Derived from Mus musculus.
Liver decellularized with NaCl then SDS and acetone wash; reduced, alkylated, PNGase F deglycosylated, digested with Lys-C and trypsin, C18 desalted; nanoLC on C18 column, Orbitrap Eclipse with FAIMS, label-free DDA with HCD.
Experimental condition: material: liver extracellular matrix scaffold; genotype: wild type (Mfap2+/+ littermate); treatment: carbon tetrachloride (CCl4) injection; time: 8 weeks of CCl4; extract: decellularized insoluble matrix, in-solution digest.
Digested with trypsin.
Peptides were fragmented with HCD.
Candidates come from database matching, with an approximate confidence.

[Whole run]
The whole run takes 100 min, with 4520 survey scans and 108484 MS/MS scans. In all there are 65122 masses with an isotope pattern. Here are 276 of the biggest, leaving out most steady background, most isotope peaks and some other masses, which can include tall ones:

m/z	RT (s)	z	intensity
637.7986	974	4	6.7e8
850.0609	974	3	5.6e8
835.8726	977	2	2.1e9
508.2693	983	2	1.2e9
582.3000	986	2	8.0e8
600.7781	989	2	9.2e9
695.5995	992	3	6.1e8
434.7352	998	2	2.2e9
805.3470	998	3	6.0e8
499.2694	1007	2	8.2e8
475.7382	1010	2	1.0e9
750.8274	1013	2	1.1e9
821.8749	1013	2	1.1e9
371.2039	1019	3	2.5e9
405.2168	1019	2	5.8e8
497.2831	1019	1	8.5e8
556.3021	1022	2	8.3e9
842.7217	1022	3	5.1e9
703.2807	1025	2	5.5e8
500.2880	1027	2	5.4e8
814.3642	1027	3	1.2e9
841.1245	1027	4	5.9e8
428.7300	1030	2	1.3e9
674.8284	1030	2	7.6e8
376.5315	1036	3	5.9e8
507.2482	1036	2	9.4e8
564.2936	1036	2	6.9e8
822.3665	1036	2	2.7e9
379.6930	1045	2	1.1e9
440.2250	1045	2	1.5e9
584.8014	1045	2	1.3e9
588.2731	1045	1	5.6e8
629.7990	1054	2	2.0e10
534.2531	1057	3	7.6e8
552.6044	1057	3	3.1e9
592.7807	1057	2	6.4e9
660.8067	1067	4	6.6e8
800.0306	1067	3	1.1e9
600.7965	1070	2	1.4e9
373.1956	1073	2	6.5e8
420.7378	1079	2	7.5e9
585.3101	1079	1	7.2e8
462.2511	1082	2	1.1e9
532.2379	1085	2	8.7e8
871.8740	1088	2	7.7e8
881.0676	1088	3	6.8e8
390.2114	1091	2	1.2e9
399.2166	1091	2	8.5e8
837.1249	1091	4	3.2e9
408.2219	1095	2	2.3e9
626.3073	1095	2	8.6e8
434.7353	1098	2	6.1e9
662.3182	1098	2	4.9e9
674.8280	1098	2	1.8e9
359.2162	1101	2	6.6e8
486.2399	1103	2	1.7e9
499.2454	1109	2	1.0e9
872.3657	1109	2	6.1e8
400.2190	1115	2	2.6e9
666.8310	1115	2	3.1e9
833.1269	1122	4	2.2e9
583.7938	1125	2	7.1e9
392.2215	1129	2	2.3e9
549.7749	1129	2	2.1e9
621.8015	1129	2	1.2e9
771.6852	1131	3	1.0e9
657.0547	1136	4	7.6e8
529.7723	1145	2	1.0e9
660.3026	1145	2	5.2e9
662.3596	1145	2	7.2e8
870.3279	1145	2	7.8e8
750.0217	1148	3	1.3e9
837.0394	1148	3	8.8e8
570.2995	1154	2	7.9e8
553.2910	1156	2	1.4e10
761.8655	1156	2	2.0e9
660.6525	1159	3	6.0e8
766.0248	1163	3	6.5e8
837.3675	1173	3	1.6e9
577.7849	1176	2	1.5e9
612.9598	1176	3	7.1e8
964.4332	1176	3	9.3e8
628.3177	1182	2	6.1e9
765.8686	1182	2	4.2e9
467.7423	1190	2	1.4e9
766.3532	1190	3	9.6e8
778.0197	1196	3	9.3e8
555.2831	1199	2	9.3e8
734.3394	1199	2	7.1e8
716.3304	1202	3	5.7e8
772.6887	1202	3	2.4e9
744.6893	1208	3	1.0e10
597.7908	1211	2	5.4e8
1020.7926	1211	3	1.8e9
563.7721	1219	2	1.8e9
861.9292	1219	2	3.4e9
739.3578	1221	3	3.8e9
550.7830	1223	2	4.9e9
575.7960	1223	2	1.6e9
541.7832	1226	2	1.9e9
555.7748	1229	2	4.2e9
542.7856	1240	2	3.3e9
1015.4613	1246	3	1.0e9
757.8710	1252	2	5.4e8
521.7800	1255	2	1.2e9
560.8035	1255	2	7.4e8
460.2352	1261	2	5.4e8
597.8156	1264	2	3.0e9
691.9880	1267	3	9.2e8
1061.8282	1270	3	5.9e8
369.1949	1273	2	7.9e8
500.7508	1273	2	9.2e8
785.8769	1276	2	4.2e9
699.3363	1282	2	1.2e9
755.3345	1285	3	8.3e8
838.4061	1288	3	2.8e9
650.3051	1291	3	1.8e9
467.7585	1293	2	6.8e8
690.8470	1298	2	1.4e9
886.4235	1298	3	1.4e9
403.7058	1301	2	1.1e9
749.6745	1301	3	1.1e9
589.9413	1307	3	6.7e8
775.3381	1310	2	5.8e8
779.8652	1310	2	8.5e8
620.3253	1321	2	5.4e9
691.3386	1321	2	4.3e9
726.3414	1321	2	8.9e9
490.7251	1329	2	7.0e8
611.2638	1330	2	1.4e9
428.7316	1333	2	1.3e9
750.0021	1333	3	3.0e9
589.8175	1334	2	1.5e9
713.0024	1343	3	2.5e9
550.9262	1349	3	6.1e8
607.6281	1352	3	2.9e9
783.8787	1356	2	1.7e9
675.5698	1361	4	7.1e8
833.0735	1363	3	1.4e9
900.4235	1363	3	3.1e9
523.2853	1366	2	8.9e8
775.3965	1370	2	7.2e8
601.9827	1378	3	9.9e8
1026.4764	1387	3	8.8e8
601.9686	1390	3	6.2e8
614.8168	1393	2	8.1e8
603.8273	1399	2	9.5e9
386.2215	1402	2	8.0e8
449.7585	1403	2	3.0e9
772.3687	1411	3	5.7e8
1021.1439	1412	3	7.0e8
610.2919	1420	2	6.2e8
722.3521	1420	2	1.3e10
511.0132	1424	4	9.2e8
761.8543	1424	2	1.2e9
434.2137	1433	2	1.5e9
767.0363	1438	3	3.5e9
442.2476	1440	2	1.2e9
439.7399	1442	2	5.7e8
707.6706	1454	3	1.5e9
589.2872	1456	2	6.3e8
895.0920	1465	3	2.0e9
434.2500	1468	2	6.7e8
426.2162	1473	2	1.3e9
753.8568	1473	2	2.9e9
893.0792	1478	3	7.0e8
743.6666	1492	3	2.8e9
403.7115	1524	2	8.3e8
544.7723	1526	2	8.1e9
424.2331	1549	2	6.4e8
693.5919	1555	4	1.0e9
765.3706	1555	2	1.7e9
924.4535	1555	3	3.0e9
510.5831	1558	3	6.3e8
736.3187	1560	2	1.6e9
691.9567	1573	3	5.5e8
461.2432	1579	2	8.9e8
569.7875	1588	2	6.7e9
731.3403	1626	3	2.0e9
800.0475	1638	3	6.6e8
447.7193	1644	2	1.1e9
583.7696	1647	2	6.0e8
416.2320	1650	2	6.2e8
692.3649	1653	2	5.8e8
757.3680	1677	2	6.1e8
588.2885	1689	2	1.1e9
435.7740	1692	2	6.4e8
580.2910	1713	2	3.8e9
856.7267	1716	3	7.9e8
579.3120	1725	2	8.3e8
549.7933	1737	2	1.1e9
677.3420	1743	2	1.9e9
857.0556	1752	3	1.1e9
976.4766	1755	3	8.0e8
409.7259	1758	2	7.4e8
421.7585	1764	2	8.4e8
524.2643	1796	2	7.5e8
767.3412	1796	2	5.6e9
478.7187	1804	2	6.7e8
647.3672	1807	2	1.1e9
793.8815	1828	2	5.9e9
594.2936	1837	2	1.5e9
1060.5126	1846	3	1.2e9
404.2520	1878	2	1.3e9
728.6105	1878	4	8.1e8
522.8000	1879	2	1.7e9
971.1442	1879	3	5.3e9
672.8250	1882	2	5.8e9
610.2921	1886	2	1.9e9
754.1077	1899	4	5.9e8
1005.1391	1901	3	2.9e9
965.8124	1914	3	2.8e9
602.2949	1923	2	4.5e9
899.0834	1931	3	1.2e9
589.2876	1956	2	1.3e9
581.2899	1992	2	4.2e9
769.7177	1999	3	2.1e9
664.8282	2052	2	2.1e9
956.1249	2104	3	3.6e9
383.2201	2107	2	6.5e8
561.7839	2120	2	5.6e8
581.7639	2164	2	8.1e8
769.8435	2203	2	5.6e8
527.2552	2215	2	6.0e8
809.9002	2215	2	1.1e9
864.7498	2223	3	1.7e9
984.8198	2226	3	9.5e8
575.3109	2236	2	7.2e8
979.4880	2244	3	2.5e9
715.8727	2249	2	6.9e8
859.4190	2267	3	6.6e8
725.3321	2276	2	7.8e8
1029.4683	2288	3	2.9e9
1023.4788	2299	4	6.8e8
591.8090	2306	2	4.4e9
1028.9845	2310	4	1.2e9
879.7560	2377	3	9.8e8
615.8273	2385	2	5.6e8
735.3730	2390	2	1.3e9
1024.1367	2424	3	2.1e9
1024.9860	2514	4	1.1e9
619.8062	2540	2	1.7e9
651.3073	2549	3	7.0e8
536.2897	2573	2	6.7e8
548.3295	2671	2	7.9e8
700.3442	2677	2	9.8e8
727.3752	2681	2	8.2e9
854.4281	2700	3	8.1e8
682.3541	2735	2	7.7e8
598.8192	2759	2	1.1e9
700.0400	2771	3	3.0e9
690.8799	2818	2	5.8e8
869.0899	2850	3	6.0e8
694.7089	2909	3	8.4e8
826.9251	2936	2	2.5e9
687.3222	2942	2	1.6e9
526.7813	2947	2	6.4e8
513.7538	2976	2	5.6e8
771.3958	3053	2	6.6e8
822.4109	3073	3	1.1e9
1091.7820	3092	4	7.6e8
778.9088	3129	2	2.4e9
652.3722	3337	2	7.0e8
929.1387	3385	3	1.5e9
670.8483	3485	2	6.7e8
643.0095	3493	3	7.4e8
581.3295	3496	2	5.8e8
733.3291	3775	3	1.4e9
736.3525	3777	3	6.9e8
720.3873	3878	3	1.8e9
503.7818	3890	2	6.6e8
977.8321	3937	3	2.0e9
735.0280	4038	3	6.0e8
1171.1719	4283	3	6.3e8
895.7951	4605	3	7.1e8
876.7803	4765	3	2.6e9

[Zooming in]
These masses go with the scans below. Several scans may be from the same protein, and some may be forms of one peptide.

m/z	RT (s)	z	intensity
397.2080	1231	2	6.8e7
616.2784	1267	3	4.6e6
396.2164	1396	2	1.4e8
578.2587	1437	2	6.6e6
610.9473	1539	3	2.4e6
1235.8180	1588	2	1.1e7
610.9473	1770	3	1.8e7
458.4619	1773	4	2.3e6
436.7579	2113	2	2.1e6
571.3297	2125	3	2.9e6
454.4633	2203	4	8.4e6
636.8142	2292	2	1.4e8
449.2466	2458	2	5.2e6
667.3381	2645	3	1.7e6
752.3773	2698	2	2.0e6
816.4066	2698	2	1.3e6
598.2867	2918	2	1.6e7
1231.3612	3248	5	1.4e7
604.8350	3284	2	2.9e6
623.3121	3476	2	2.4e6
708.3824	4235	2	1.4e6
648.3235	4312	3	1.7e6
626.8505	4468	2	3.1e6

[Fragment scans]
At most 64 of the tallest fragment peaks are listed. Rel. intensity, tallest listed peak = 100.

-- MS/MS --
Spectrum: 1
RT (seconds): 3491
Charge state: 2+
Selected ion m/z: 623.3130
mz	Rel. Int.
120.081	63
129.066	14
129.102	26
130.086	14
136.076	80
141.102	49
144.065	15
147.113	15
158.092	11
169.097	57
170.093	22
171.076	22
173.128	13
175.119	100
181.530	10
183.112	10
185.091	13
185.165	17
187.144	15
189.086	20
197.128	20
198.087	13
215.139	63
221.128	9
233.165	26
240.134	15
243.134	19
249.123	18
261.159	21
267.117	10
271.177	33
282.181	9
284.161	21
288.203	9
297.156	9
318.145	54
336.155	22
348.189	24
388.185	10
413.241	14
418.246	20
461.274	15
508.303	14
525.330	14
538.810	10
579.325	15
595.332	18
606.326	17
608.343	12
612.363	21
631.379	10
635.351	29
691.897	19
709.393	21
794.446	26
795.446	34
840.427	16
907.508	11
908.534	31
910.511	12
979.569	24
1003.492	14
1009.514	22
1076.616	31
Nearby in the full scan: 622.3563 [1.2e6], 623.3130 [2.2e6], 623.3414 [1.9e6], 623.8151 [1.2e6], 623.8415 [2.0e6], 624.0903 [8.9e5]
Peptide candidates:
1. EIYMTFLSNK (0.99)
Explained peaks: immonium Y = 136.076 | a2 = 215.139 | immonium F = 120.081 | y1-H2O = 129.102 | y3 = 348.189 | y2 = 261.159 | y6 = 709.393 | b2 = 243.134 | y7 = 840.427 | y4 = 461.274 | y1 = 147.113 | y8 = 1003.492 | y1-NH3 = 130.086 | y5 = 608.343 | b3-H2O = 388.185

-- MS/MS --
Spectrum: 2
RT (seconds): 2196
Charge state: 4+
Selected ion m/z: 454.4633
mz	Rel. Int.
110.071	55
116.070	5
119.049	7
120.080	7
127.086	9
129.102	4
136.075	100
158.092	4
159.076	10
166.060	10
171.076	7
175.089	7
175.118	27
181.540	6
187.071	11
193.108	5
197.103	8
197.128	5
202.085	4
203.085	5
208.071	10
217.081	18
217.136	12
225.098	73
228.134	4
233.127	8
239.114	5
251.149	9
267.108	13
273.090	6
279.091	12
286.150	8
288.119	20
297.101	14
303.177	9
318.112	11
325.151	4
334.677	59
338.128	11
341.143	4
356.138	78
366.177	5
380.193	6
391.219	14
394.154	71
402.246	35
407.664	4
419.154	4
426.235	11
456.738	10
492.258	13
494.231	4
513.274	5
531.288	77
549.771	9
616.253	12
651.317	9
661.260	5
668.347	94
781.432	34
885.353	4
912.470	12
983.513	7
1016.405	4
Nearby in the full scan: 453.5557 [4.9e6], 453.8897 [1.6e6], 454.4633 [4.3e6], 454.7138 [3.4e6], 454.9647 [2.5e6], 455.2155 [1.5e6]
Peptide candidates:
1. SHMPYTDAMIHEVQR (0.99)
Explained peaks: immonium Y = 136.075 | y5 = 668.347 | b3 = 356.138 | y4 = 531.288 | b2 = 225.098 | y5 2+ = 334.677 | immonium H = 110.071 | y3 = 402.246 | y6 = 781.432 | y1 = 175.118 | internal-TDA = 288.119 | internal-TD = 217.081 | y6 2+ = 391.219 | y8 2+ = 492.258 | internal-HE = 267.108 | b5 = 616.253 | y7 = 912.470 | b3-H2O = 338.128 | internal-DAM = 318.112 | internal-DA = 187.071 | y7 2+ = 456.738 | internal-DA-CO = 159.076 | internal-IH = 251.149 | y5-NH3 = 651.317 | y2 = 303.177 | y9 2+ = 549.771 | y2-NH3 = 286.150 | a2 = 197.103 | internal-AM-CO = 175.089 | y8 = 983.513 | internal-IHE = 380.193 | internal-AM = 203.085 | y4-H2O = 513.274 | internal-HE-CO = 239.114 | internal-HEV = 366.177 | b8-H2O = 885.353 | y1-NH3 = 158.092 | internal-VQ = 228.134 | b7-H2O 2+ = 407.664 | b9-H2O = 1016.405

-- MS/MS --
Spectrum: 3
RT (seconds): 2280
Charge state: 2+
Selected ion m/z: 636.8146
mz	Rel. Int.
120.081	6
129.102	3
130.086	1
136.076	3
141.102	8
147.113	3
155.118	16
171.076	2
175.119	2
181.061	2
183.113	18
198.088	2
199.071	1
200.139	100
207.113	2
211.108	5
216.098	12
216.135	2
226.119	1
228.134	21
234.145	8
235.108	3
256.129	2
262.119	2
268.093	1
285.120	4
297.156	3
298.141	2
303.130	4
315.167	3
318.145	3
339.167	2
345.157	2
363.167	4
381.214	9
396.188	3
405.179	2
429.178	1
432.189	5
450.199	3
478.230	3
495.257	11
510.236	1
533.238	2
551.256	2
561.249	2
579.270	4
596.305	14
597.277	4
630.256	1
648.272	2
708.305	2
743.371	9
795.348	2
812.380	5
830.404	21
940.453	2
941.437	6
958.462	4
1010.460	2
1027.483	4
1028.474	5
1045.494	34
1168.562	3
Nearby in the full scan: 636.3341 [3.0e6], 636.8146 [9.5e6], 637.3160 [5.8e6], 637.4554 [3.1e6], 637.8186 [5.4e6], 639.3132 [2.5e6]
Peptide candidates:
1. NISQSFTNFSK (0.99)
Explained peaks: a2 = 200.139 | y9 = 1045.494 | b2 = 228.134 | y7 = 830.404 | y5 = 596.305 | internal-SQ = 216.098 | y4 = 495.257 | y3 = 381.214 | y6 = 743.371 | y2 = 234.145 | immonium F = 120.081 | y8-NH3 = 941.437 | b2-NH3 = 211.108 | y9-NH3 = 1028.474 | internal-QSF = 363.167 | y8 = 958.462 | y9-H2O = 1027.483 | internal-SQS-H2O = 285.120 | internal-SQS = 303.130 | y1-H2O = 129.102 | internal-SF = 235.108 | y1 = 147.113 | b3 = 315.167 | internal-SQSF = 450.199 | y4-NH3 = 478.230 | b3-H2O = 297.156 | internal-NF = 262.119 | y8-H2O = 940.453 | internal-SF-CO = 207.113 | b3-NH3 = 298.141 | y2-H2O = 216.135 | internal-SQ-H2O = 198.088 | internal-QSF-H2O = 345.157 | y1-NH3 = 130.086 | internal-FTNF = 510.236

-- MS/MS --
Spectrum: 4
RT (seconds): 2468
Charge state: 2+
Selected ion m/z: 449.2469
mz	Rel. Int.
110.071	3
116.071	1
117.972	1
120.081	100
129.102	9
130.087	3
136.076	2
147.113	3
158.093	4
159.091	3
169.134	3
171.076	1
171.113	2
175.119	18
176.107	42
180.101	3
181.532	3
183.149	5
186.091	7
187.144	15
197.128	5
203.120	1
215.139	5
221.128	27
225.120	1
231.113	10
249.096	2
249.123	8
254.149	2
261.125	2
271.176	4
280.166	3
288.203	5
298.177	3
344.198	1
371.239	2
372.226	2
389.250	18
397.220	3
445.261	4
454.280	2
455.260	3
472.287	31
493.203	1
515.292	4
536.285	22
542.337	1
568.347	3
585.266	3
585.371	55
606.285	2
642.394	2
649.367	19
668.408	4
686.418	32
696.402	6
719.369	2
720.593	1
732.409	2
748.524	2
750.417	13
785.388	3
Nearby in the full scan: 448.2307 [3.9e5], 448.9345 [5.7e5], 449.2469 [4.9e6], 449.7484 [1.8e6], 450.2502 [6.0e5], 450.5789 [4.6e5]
Peptide candidates:
1. FTLM(ox)TLR (0.99)
Explained peaks: immonium F = 120.081 | y5-CH4SO = 585.371 | y6-CH4SO = 686.418 | y4-CH4SO = 472.287 | a2 = 221.128 | y4 = 536.285 | y5 = 649.367 | y3 = 389.250 | y1 = 175.119 | internal-TL-CO = 187.144 | y6 = 750.417 | b2-H2O = 231.113 | b2 = 249.123 | y2 = 288.203 | internal-TL = 215.139 | internal-TL-H2O = 197.128 | y1-NH3 = 158.093 | y2-NH3 = 271.176 | y3-NH3 = 372.226 | internal-LM(ox) = 261.125 | y3-H2O = 371.239 | y6-H2O = 732.409 | b3-H2O = 344.198

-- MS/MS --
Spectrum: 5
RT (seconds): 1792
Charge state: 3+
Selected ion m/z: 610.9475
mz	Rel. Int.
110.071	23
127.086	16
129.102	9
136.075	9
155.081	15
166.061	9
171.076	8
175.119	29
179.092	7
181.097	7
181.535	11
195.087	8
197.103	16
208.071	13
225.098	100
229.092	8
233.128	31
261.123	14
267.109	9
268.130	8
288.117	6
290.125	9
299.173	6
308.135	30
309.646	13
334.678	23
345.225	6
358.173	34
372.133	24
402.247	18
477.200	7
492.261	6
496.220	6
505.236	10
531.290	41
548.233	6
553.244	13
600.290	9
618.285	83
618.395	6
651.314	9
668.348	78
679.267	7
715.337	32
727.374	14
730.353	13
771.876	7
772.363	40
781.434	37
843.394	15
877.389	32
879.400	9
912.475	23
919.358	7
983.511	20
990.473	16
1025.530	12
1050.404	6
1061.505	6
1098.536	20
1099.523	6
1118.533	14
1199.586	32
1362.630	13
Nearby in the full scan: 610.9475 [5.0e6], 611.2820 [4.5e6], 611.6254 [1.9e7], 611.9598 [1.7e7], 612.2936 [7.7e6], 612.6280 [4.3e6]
Against scan 2, the neutral mass is about 16.00 Da heavier. Recurring here: scan 2's y3, y4, y5, y5 2+, y6, y7, y8 and y8 2+. Moved by the same mass: that scan's b3 to 372.133.
Peptide candidates:
1. SHM(ox)PYTDAMIHEVQR (0.99)
Explained peaks: b2 = 225.098 | y5 = 668.348 | y4 = 531.290 | y6 = 781.434 | y10 = 1199.586 | internal-PY-CO = 233.128 | b3-CH4SO = 308.135 | y1 = 175.119 | b3 = 372.133 | immonium H = 110.071 | y5 2+ = 334.678 | y7 = 912.475 | y8 = 983.511 | y9 = 1098.536 | y3 = 402.247 | a2 = 197.103 | internal-PY = 261.123 | y12 2+ = 730.353 | immonium Y = 136.075 | y5-NH3 = 651.314 | y10 2+ = 600.290 | internal-HE = 267.109 | b8 = 919.358 | internal-PYTD = 477.200 | internal-PYTDA = 548.233 | b9 = 1050.404 | internal-TDA = 288.117 | y8 2+ = 492.261

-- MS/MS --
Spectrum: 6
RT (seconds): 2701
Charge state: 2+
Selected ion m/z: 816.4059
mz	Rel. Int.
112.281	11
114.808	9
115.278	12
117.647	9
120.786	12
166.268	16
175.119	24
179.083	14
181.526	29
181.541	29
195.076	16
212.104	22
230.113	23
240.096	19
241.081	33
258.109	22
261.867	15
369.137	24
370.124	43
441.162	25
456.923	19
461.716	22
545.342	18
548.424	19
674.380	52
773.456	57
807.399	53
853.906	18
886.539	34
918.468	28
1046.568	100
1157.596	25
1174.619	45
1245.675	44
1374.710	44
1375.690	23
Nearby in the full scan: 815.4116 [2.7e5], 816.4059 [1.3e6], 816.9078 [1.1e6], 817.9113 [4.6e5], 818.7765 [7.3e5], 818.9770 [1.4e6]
Peptide candidates:
1. QEEAQC(cam)LVEELRK (0.99)
Explained peaks: y8 = 1046.568 | y6 = 773.456 | precursor-H2O 2+ = 807.399 | y5 = 674.380 | y9 = 1174.619 | y10 = 1245.675 | y11 = 1374.710 | b3-NH3 = 370.124 | y7 = 886.539 | b2-NH3 = 241.081 | b4-NH3 = 441.162 | y9-NH3 = 1157.596 | b3-H2O = 369.137 | a2 = 230.113 | b2 = 258.109 | b2-H2O = 240.096 | y4 = 545.342

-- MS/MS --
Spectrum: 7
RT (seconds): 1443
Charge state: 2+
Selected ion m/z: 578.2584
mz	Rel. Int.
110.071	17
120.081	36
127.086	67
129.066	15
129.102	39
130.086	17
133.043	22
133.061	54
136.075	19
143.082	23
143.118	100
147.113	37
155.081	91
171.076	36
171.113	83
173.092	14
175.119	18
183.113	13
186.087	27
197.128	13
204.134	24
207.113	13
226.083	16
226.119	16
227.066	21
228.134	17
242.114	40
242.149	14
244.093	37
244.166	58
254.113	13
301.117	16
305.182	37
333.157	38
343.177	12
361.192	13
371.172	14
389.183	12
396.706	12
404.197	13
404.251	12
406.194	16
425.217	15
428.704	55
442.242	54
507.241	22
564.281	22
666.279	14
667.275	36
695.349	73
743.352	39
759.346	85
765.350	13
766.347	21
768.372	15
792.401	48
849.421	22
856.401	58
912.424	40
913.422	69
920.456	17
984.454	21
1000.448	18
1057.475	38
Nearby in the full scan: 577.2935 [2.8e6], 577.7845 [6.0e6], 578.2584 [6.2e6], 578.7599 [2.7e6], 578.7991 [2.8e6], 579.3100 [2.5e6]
Peptide candidates:
1. DQGSGFC(cam)VTGK (0.99)
Explained peaks: y9 = 912.424 | y1-H2O = 129.102 | b2 = 244.093 | y1 = 147.113 | y3 = 305.182 | immonium F = 120.081 | y2 = 204.134 | immonium C(cam) = 133.043 | y5 = 564.281 | b2-NH3 = 227.066 | y1-NH3 = 130.086 | b2-H2O = 226.083 | b3 = 301.117 | y7 = 768.372 | y4 = 404.251

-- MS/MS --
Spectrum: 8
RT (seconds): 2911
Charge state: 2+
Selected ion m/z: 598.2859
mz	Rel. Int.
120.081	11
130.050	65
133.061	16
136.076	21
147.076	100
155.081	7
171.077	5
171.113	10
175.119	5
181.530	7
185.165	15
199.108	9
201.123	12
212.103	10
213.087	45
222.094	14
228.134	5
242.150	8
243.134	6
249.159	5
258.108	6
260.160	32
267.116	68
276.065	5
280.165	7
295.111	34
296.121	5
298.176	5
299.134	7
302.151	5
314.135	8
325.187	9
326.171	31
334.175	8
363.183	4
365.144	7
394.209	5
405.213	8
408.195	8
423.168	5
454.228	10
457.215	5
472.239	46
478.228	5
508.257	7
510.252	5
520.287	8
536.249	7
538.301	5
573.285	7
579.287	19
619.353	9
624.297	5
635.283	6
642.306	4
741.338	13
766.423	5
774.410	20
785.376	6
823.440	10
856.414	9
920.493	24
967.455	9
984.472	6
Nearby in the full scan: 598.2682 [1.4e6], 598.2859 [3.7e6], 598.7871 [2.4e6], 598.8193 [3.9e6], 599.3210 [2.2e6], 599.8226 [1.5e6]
Peptide candidates:
1. MYLGASTPDLQ (0.99)
Explained peaks: y1 = 147.076 | a2 = 267.116 | y1-NH3 = 130.050 | y4 = 472.239 | internal-PD = 213.087 | b2 = 295.111 | y2 = 260.160 | internal-PDL = 326.171 | immonium Y = 136.076 | y4-H2O = 454.228 | internal-LG = 171.113 | internal-TP = 199.108 | internal-YLGA = 405.213 | y2-H2O = 242.150 | b3 = 408.195 | internal-TPD = 314.135 | internal-YLG = 334.175 | y5 = 573.285 | b5 = 536.249 | a5 = 508.257 | y2-NH3 = 243.134 | internal-TPD-H2O = 296.121 | y6-H2O = 642.306
Likely also present: LVQAFQFTDK/2 at m/z 598.82, with y4 = 510.252 | y6 = 785.376 | y7 = 856.414 | y8 = 984.472

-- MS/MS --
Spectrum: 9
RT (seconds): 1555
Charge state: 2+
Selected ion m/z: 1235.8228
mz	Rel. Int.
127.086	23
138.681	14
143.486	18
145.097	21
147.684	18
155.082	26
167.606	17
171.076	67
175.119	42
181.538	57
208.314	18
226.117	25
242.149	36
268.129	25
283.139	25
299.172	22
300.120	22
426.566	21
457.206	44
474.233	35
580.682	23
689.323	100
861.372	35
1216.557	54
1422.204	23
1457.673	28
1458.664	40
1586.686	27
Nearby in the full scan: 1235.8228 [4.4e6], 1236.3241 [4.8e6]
Peptide candidates: none found

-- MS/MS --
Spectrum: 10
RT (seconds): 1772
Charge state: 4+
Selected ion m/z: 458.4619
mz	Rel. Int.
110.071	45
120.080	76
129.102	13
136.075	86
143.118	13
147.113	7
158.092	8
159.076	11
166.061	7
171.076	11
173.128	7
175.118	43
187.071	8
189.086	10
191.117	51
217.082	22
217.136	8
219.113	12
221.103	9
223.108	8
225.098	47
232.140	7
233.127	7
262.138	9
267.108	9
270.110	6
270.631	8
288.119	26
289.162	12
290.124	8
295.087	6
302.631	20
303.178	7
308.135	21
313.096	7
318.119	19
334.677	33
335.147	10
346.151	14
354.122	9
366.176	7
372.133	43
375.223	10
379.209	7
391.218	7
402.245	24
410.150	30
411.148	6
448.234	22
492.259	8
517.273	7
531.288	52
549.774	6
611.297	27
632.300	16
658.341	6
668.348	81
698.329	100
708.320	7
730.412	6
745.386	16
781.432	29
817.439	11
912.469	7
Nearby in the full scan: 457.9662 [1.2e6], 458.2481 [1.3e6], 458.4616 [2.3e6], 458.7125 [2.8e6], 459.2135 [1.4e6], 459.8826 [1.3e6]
Same neutral mass as scan 5, in a different charge state and at about the same time. Shared peaks include that scan's y1, y3, y4, y5, y5 2+, y6, y7 and y8 2+.
Peptide candidates:
1. SHM(ox)PYTDAMIHEVQR (0.99)
Explained peaks: immonium Y = 136.075 | y5 = 668.348 | y4 = 531.288 | b2 = 225.098 | immonium H = 110.071 | y1 = 175.118 | b3 = 372.133 | y5 2+ = 334.677 | y6 = 781.432 | internal-TDA = 288.119 | y3 = 402.245 | internal-TD = 217.082 | b3-CH4SO = 308.135 | internal-DA-CO = 159.076 | internal-TD-CO = 189.086 | b3-H2O = 354.122 | internal-HE = 267.108 | y8 2+ = 492.259 | internal-DA = 187.071 | y1-NH3 = 158.092 | y2 = 303.178 | y6 2+ = 391.218 | y7 = 912.469 | internal-HEV = 366.176 | y9 2+ = 549.774 | internal-TDA-H2O = 270.110

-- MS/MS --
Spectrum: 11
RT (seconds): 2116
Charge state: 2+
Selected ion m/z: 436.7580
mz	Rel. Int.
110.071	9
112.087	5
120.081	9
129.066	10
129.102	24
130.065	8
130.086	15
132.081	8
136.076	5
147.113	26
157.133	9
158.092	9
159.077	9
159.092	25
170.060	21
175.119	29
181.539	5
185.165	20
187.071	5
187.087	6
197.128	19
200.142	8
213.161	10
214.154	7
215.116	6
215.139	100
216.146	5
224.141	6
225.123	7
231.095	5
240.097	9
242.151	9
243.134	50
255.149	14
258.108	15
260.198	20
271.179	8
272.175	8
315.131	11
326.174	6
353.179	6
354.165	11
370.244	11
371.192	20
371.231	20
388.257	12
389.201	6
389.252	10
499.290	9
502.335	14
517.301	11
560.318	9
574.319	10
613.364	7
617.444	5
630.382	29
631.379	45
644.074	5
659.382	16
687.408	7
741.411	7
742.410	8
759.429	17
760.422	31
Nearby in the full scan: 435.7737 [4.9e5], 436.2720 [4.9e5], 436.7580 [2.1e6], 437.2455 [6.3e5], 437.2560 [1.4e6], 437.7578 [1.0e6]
Peptide candidates:
1. LELEQLK (0.99)
Explained peaks: a2 = 215.139 | b2 = 243.134 | y5 = 630.382 | y1 = 147.113 | y1-H2O = 129.102 | y2 = 260.198 | internal-LEQ = 371.192 | y3-NH3 = 371.231 | y6 = 759.429 | y1-NH3 = 130.086 | y3 = 388.257 | y3-H2O = 370.244 | y4 = 517.301 | y4-H2O = 499.290 | y6-H2O = 741.411 | b2-H2O = 225.123 | y5-NH3 = 613.364

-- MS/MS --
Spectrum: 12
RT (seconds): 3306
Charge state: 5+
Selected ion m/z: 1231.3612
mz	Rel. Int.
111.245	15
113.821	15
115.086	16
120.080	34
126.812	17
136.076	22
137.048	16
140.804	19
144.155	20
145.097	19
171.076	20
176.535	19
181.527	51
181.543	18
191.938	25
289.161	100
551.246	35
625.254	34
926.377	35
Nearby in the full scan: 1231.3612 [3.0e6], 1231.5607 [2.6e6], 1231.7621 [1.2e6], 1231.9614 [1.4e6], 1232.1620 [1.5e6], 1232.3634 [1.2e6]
Peptide candidates: unidentified

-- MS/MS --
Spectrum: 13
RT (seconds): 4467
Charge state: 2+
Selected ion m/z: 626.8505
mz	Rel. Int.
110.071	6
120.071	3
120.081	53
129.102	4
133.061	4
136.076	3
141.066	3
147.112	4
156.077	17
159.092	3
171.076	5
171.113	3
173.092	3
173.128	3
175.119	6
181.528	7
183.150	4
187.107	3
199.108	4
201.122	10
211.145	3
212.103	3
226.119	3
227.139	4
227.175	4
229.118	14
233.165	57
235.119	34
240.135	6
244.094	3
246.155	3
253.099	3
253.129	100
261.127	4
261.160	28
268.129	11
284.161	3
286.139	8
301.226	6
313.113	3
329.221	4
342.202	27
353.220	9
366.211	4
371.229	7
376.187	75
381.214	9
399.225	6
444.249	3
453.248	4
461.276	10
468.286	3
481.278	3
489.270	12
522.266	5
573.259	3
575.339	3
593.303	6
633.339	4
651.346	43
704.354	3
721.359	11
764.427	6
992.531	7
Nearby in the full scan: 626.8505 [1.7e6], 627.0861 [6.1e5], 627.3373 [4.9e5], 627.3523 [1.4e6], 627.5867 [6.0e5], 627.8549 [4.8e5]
Peptide candidates:
1. FIDLLPTSLPH (0.99)
Explained peaks: y2 = 253.129 | b3 = 376.187 | a2 = 233.165 | immonium F = 120.081 | y6 = 651.346 | y2-H2O = 235.119 | b2 = 261.160 | internal-IDL = 342.202 | y1 = 156.077 | internal-ID = 229.118 | b4 = 489.270 | internal-PTS-H2O = 268.129 | a4 = 461.276 | internal-SL = 201.122 | internal-PTS = 286.139 | y9 = 992.531 | internal-LPTS = 399.225 | immonium H = 110.071 | y7 = 764.427 | y6-H2O = 633.339 | y4 = 453.248 | y3 = 366.211 | internal-LL = 227.175 | internal-LP-CO = 183.150 | internal-PT = 199.108 | internal-LP = 211.145 | internal-PT-CO = 171.113 | internal-SL-CO = 173.128

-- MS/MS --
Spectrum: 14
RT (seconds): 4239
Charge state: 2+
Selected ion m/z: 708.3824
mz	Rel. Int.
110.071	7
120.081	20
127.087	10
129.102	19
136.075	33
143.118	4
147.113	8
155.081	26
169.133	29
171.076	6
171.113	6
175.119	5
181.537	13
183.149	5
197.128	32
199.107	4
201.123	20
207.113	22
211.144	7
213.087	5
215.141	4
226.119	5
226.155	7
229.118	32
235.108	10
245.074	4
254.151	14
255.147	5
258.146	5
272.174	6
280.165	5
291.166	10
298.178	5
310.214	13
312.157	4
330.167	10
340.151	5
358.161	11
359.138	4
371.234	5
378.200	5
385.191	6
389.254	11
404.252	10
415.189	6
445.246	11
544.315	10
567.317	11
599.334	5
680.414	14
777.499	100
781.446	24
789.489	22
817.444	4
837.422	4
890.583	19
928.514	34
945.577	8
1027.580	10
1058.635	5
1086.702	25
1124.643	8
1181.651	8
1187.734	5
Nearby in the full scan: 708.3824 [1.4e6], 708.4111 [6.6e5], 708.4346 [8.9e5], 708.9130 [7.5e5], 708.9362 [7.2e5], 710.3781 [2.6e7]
Peptide candidates:
1. AYGPVFTLYLGSK (0.99)
Explained peaks: y8 = 928.514 | immonium Y = 136.075 | y7 = 781.446 | a2 = 207.113 | immonium F = 120.081 | y1-H2O = 129.102 | internal-GPV = 254.151 | internal-PVFT = 445.246 | y5 = 567.317 | b2 = 235.108 | y4 = 404.252 | y9 = 1027.580 | y3 = 291.166 | y1 = 147.113 | y11 = 1181.651 | y10 = 1124.643 | internal-LGS = 258.146 | internal-TLY = 378.200

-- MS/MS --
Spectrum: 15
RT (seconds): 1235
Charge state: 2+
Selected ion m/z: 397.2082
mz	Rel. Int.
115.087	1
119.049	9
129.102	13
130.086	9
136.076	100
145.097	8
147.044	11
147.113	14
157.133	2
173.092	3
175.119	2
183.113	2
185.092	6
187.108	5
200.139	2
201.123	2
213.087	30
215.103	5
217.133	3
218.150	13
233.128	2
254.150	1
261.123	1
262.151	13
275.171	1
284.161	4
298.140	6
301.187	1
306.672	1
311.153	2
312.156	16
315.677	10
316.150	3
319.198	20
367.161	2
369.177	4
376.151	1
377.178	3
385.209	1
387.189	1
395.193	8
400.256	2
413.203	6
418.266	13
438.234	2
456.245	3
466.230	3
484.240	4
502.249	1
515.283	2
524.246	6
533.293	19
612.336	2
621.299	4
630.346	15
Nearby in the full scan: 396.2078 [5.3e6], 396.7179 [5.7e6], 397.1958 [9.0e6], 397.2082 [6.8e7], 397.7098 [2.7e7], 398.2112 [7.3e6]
Peptide candidates:
1. YPDVTAK (0.99)
Explained peaks: immonium Y = 136.076 | internal-PD = 213.087 | y3 = 319.198 | y5 = 533.293 | internal-PDV = 312.156 | y6 = 630.346 | y1 = 147.113 | y4 = 418.266 | y2 = 218.150 | y1-H2O = 129.102 | y6 2+ = 315.677 | y1-NH3 = 130.086 | internal-TA-CO = 145.097 | internal-PD-CO = 185.092 | internal-PDVT = 413.203 | internal-DVT-H2O = 298.140 | internal-DV = 215.103 | internal-DV-CO = 187.108 | internal-PDVTA = 484.240 | internal-TA = 173.092 | internal-DVT = 316.150 | y4-H2O = 400.256 | a2 = 233.128 | y2-H2O = 200.139 | y2-NH3 = 201.123 | y6-H2O = 612.336 | y5-H2O = 515.283 | y3-H2O = 301.187 | b2 = 261.123 | b3 = 376.151 | y6-H2O 2+ = 306.672 | internal-DVTA = 387.189

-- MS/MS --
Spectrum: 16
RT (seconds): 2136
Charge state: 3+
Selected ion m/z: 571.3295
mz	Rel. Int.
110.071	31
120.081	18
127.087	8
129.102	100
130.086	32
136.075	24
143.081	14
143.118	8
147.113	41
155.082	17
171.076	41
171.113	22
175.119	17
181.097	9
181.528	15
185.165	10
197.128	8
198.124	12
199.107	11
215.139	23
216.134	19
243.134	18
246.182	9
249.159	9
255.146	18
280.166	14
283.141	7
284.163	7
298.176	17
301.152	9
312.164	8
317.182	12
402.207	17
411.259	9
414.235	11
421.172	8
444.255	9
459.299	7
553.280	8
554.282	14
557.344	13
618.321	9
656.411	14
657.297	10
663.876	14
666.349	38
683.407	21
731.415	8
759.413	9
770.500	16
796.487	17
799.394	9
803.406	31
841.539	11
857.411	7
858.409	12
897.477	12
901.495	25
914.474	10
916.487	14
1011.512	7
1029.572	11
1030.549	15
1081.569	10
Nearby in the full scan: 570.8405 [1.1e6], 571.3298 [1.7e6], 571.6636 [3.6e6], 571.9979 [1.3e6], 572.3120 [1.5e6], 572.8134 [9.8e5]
Peptide candidates:
1. LGSKPTVILHGYEAVK (0.99)
Explained peaks: y1-H2O = 129.102 | y1 = 147.113 | y6 = 666.349 | y1-NH3 = 130.086 | immonium H = 110.071 | y7 = 803.406 | immonium Y = 136.075 | b2 = 171.113 | b7 = 683.407 | internal-PTV = 298.176 | y7 2+ = 402.207 | b8 = 796.487 | y12 2+ = 663.876 | internal-PTV-H2O = 280.166 | y8 = 916.487 | y9 = 1029.572 | internal-SKPT = 414.235 | y2 = 246.182 | internal-PTVI = 411.259 | a2 = 143.118 | internal-GYEA = 421.172 | b6-NH3 2+ = 284.163

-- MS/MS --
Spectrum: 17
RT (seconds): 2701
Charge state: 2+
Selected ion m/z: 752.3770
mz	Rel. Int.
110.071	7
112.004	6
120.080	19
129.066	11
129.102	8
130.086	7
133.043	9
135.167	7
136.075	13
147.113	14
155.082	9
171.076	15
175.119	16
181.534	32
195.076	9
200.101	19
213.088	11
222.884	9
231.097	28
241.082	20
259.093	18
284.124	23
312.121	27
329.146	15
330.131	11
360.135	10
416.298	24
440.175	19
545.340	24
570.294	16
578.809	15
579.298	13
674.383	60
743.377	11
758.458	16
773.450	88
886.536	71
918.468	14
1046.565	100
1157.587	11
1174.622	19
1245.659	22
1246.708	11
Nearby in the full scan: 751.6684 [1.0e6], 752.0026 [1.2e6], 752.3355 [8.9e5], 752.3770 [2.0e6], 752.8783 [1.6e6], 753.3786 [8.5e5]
Relative to scan 6, the neutral mass is about 128.06 Da lighter. The peaks in common include that scan's y4, y5, y6, y7, y8, y9 and y10.
Peptide candidates:
1. EEAQC(cam)LVEELRK (0.99)
Explained peaks: y8 = 1046.565 | y6 = 773.450 | y7 = 886.536 | y5 = 674.383 | a2 = 231.097 | b3-H2O = 312.121 | y3 = 416.298 | y4 = 545.340 | y10 = 1245.659 | b2-H2O = 241.082 | y9 = 1174.622 | b4-H2O = 440.175 | internal-AQ = 200.101 | b2 = 259.093 | y9-H2O 2+ = 578.809 | internal-EAQ = 329.146 | y1 = 147.113 | y9-NH3 2+ = 579.298 | b3 = 330.131 | y9-NH3 = 1157.587 | precursor-H2O 2+ = 743.377 | internal-AQC(cam) = 360.135 | immonium C(cam) = 133.043 | y1-H2O = 129.102 | y1-NH3 = 130.086

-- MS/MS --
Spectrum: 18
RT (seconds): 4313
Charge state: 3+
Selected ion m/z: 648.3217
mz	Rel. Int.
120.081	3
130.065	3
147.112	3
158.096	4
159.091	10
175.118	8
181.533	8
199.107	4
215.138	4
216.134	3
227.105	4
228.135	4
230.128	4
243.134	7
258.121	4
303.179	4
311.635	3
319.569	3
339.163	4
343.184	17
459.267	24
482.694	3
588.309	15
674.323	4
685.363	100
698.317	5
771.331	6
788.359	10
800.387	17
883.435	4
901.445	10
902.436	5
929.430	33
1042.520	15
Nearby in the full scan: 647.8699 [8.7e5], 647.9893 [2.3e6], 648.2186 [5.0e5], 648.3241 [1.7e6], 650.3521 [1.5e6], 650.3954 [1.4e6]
Peptide candidates:
1. WASSLENLLEDPEGVQR (0.99)
Explained peaks: y6 = 685.363 | y8 = 929.430 | y4 = 459.267 | y7 = 800.387 | y6 2+ = 343.184 | y5 = 588.309 | y9 = 1042.520 | b8 = 901.445 | immonium W = 159.091 | b7 = 788.359 | y1 = 175.118 | internal-LE = 243.134 | b7-NH3 = 771.331 | b8-H2O = 883.435 | internal-PE = 227.105 | b6 = 674.323 | b2 = 258.121 | internal-LE-CO = 215.138 | internal-NL = 228.135 | y2 = 303.179 | internal-PE-CO = 199.107 | a2 = 230.128

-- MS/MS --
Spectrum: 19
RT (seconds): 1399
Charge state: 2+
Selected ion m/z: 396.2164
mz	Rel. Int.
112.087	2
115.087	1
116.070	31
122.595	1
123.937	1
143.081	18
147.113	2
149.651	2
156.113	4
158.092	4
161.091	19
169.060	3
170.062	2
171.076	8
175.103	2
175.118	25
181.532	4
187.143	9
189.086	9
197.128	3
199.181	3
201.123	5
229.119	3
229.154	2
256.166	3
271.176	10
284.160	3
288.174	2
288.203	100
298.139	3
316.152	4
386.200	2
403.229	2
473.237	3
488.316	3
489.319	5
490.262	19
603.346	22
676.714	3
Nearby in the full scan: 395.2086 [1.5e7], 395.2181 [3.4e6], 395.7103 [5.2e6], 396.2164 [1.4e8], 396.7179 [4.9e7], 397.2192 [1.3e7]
Peptide candidates:
1. STLSDLR (0.95)
Explained peaks: y2 = 288.203 | y1 = 175.118 | y5 = 603.346 | a2 = 161.091 | y4 = 490.262 | y2-NH3 = 271.176 | b2 = 189.086 | b2-H2O = 171.076 | internal-LS = 201.123 | y1-NH3 = 158.092 | internal-LSD = 316.152 | y4-NH3 = 473.237 | internal-LSD-H2O = 298.139 | internal-DL = 229.119 | b3-H2O = 284.160 | y3 = 403.229 | y3-NH3 = 386.200 | immonium R-NH3 = 112.087

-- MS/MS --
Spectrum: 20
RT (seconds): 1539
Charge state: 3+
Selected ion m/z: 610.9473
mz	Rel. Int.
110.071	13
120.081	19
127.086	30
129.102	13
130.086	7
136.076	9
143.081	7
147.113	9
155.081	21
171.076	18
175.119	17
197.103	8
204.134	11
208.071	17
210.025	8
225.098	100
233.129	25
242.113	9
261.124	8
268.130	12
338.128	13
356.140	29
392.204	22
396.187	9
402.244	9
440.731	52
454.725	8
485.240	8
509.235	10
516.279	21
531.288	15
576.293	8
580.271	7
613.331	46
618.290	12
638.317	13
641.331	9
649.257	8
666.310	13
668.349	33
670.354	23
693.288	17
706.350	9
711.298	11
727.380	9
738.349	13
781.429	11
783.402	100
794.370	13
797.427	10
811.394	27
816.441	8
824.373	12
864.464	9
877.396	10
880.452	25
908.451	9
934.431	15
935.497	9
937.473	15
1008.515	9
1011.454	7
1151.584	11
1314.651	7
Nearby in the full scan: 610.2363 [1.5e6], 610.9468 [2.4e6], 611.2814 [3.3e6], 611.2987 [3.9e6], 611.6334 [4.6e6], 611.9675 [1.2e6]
The same precursor as scan 5, but 4 min earlier. A modification may sit on another residue here, which would move the fragments between the two sites. Recurring here: scan 5's b2, y1, y3, y4, y5 and y6.
Peptide candidates:
1. SHMPYTDAM(ox)IHEVQR (0.99)
Explained peaks: b2 = 225.098 | y5 = 668.349 | b3 = 356.140 | y1 = 175.119 | y4 = 531.288 | immonium H = 110.071 | y12 2+ = 738.349 | b3-H2O = 338.128 | y10-CH4SO = 1151.584 | y6 = 781.429 | y12-CH4SO 2+ = 706.350 | immonium Y = 136.076 | y3 = 402.244 | y7-CH4SO = 864.464 | a2 = 197.103 | y11-CH4SO = 1314.651

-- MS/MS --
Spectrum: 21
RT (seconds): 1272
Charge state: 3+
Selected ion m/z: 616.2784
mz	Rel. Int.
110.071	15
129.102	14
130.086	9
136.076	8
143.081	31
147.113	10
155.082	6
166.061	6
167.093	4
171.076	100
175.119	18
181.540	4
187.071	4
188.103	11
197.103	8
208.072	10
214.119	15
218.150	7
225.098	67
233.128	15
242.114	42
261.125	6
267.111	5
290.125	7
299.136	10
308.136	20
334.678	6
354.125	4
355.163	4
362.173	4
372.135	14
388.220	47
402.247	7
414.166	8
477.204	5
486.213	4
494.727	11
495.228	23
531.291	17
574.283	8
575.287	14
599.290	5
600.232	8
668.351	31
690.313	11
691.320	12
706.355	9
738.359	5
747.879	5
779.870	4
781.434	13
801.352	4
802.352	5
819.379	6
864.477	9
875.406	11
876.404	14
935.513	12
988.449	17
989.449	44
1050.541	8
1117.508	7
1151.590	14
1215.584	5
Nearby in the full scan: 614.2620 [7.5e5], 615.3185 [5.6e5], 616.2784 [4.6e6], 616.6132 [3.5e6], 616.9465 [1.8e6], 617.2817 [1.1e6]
Against scan 5, the neutral mass is about 15.99 Da heavier. The peaks in common include scan 5's b2, b3, y1, y3, y4, y5, y5 2+ and y6. Shifted by that mass, divided by the ion's charge: scan 5's y10 to 1215.584, y12 2+ to 738.359.
Peptide candidates:
1. SHM(ox)PYTDAM(ox)IHEVQR (0.99)
Explained peaks: b2 = 225.098 | y5 = 668.351 | b3-CH4SO = 308.136 | y1 = 175.119 | y4 = 531.291 | immonium H = 110.071 | b3 = 372.135 | y10-CH4SO = 1151.590 | y6 = 781.434 | y8-CH4SO = 935.513 | y12-CH4SO 2+ = 706.355 | y7-CH4SO = 864.477 | a2 = 197.103 | y9-CH4SO = 1050.541 | immonium Y = 136.076 | y3 = 402.247 | y5 2+ = 334.678 | y10 = 1215.584 | y10-H2O 2+ = 599.290 | y12 2+ = 738.359 | internal-PYT = 362.173 | b3-H2O = 354.125

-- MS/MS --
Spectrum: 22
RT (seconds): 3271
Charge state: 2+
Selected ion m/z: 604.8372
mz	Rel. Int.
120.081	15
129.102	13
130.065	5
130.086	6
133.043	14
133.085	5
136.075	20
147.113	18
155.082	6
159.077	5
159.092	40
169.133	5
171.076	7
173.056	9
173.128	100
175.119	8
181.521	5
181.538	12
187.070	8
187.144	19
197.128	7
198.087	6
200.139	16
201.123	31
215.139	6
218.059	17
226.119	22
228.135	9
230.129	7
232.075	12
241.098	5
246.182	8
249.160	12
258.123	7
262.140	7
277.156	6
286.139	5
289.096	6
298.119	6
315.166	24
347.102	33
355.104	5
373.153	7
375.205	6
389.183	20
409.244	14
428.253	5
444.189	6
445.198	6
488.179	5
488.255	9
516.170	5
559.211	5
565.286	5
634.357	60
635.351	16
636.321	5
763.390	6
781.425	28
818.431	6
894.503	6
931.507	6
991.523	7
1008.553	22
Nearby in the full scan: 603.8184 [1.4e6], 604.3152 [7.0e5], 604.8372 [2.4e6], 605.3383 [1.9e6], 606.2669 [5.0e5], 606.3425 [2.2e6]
Peptide candidates:
1. TVNLFPQYVK (0.99)
Explained peaks: a2 = 173.128 | y5 = 634.357 | b2 = 201.123 | y6 = 781.425 | b3 = 315.166 | internal-PQ = 226.119 | y8 = 1008.553 | immonium Y = 136.075 | internal-PQY = 389.183 | y1 = 147.113 | internal-NL-CO = 200.139 | immonium F = 120.081 | y3 = 409.244 | y1-H2O = 129.102 | internal-NL = 228.135 | y2 = 246.182 | y8-NH3 = 991.523 | y7 = 894.503 | y1-NH3 = 130.086 | internal-NLF = 375.205 | b4 = 428.253

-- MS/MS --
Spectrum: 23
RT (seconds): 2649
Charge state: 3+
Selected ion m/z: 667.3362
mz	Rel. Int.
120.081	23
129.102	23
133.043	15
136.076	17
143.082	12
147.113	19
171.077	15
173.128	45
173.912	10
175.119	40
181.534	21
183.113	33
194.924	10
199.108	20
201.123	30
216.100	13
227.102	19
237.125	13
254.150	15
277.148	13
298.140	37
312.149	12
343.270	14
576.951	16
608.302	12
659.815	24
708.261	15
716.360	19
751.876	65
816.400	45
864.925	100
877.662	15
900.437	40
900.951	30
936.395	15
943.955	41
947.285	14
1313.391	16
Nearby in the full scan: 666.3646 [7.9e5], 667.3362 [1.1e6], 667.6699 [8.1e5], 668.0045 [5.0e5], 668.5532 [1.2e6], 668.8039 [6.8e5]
Peptide candidates:
1. LSAPEALTEEEQEELRR (0.99)
Explained peaks: y14 2+ = 864.925 | y12 2+ = 751.876 | a2 = 173.128 | y13 2+ = 816.400 | y16 2+ = 943.955 | y15 2+ = 900.437 | y1 = 175.119 | internal-APE = 298.140 | b2-H2O = 183.113 | b2 = 201.123 | y10 2+ = 659.815 | internal-PE-CO = 199.108 | internal-PE = 227.102 | y11 2+ = 716.360 | y14 3+ = 576.951 | b3-H2O = 254.150

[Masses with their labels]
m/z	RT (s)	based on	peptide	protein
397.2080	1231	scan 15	YPDVTAK	Cyp2c29 (or a close relative)
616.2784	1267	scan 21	SHM(ox)PYTDAM(ox)IHEVQR	Cyp2c29 (or a close relative)
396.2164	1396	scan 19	STLSDLR	Srxn1
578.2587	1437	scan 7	DQGSGFC(cam)VTGK	Hbs1l
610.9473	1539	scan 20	SHMPYTDAM(ox)IHEVQR	Cyp2c29 (or a close relative)
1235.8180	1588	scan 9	no label	-
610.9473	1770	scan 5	SHM(ox)PYTDAMIHEVQR	Cyp2c29 (or a close relative)
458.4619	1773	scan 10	SHM(ox)PYTDAMIHEVQR	Cyp2c29 (or a close relative)
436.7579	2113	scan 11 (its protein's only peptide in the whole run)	LELEQLK	Fam114a2 (rests on one peptide)
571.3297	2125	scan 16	LGSKPTVILHGYEAVK	Cyp2c29
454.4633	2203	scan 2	SHMPYTDAMIHEVQR	Cyp2c29 (or a close relative)
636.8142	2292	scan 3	NISQSFTNFSK	Cyp2c29
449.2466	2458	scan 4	FTLM(ox)TLR	Cyp2c29 (or a close relative)
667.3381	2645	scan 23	LSAPEALTEEEQEELRR	Tpd52
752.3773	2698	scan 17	EEAQC(cam)LVEELRK	Cyp2c29 (or a close relative)
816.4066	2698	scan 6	QEEAQC(cam)LVEELRK	Cyp2c29 (or a close relative)
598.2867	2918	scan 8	MYLGASTPDLQ	Srxn1
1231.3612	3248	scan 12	no label	-
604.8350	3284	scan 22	TVNLFPQYVK	Scrn3
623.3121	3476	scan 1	EIYMTFLSNK	Rgs10
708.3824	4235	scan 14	AYGPVFTLYLGSK	Cyp2c29
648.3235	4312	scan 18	WASSLENLLEDPEGVQR	Rgs10
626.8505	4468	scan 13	FIDLLPTSLPH	Cyp2c29

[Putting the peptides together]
- Scans 1 and 18: 2 peptides of Regulator of G-protein signaling 10 (Rgs10, Q9CQE5). These scans cover residues 38-54 and 92-101 of its 181 residues.
- Scans 2, 3, 4, 5, 6, 10, 13, 14, 15, 16, 17, 20 and 21: 9 peptides of Cytochrome P450 2C29 (Cyp2c29, Q64458). These scans cover residues 49-84, 126-132, 146-158, 316-322 and 343-368 of its 490 residues. 5 of the peptides could also come from a close relative.
- Scans 8 and 19: 2 peptides of Sulfiredoxin-1 (Srxn1, Q9D975). These scans cover residues 119-136 of its 136 residues.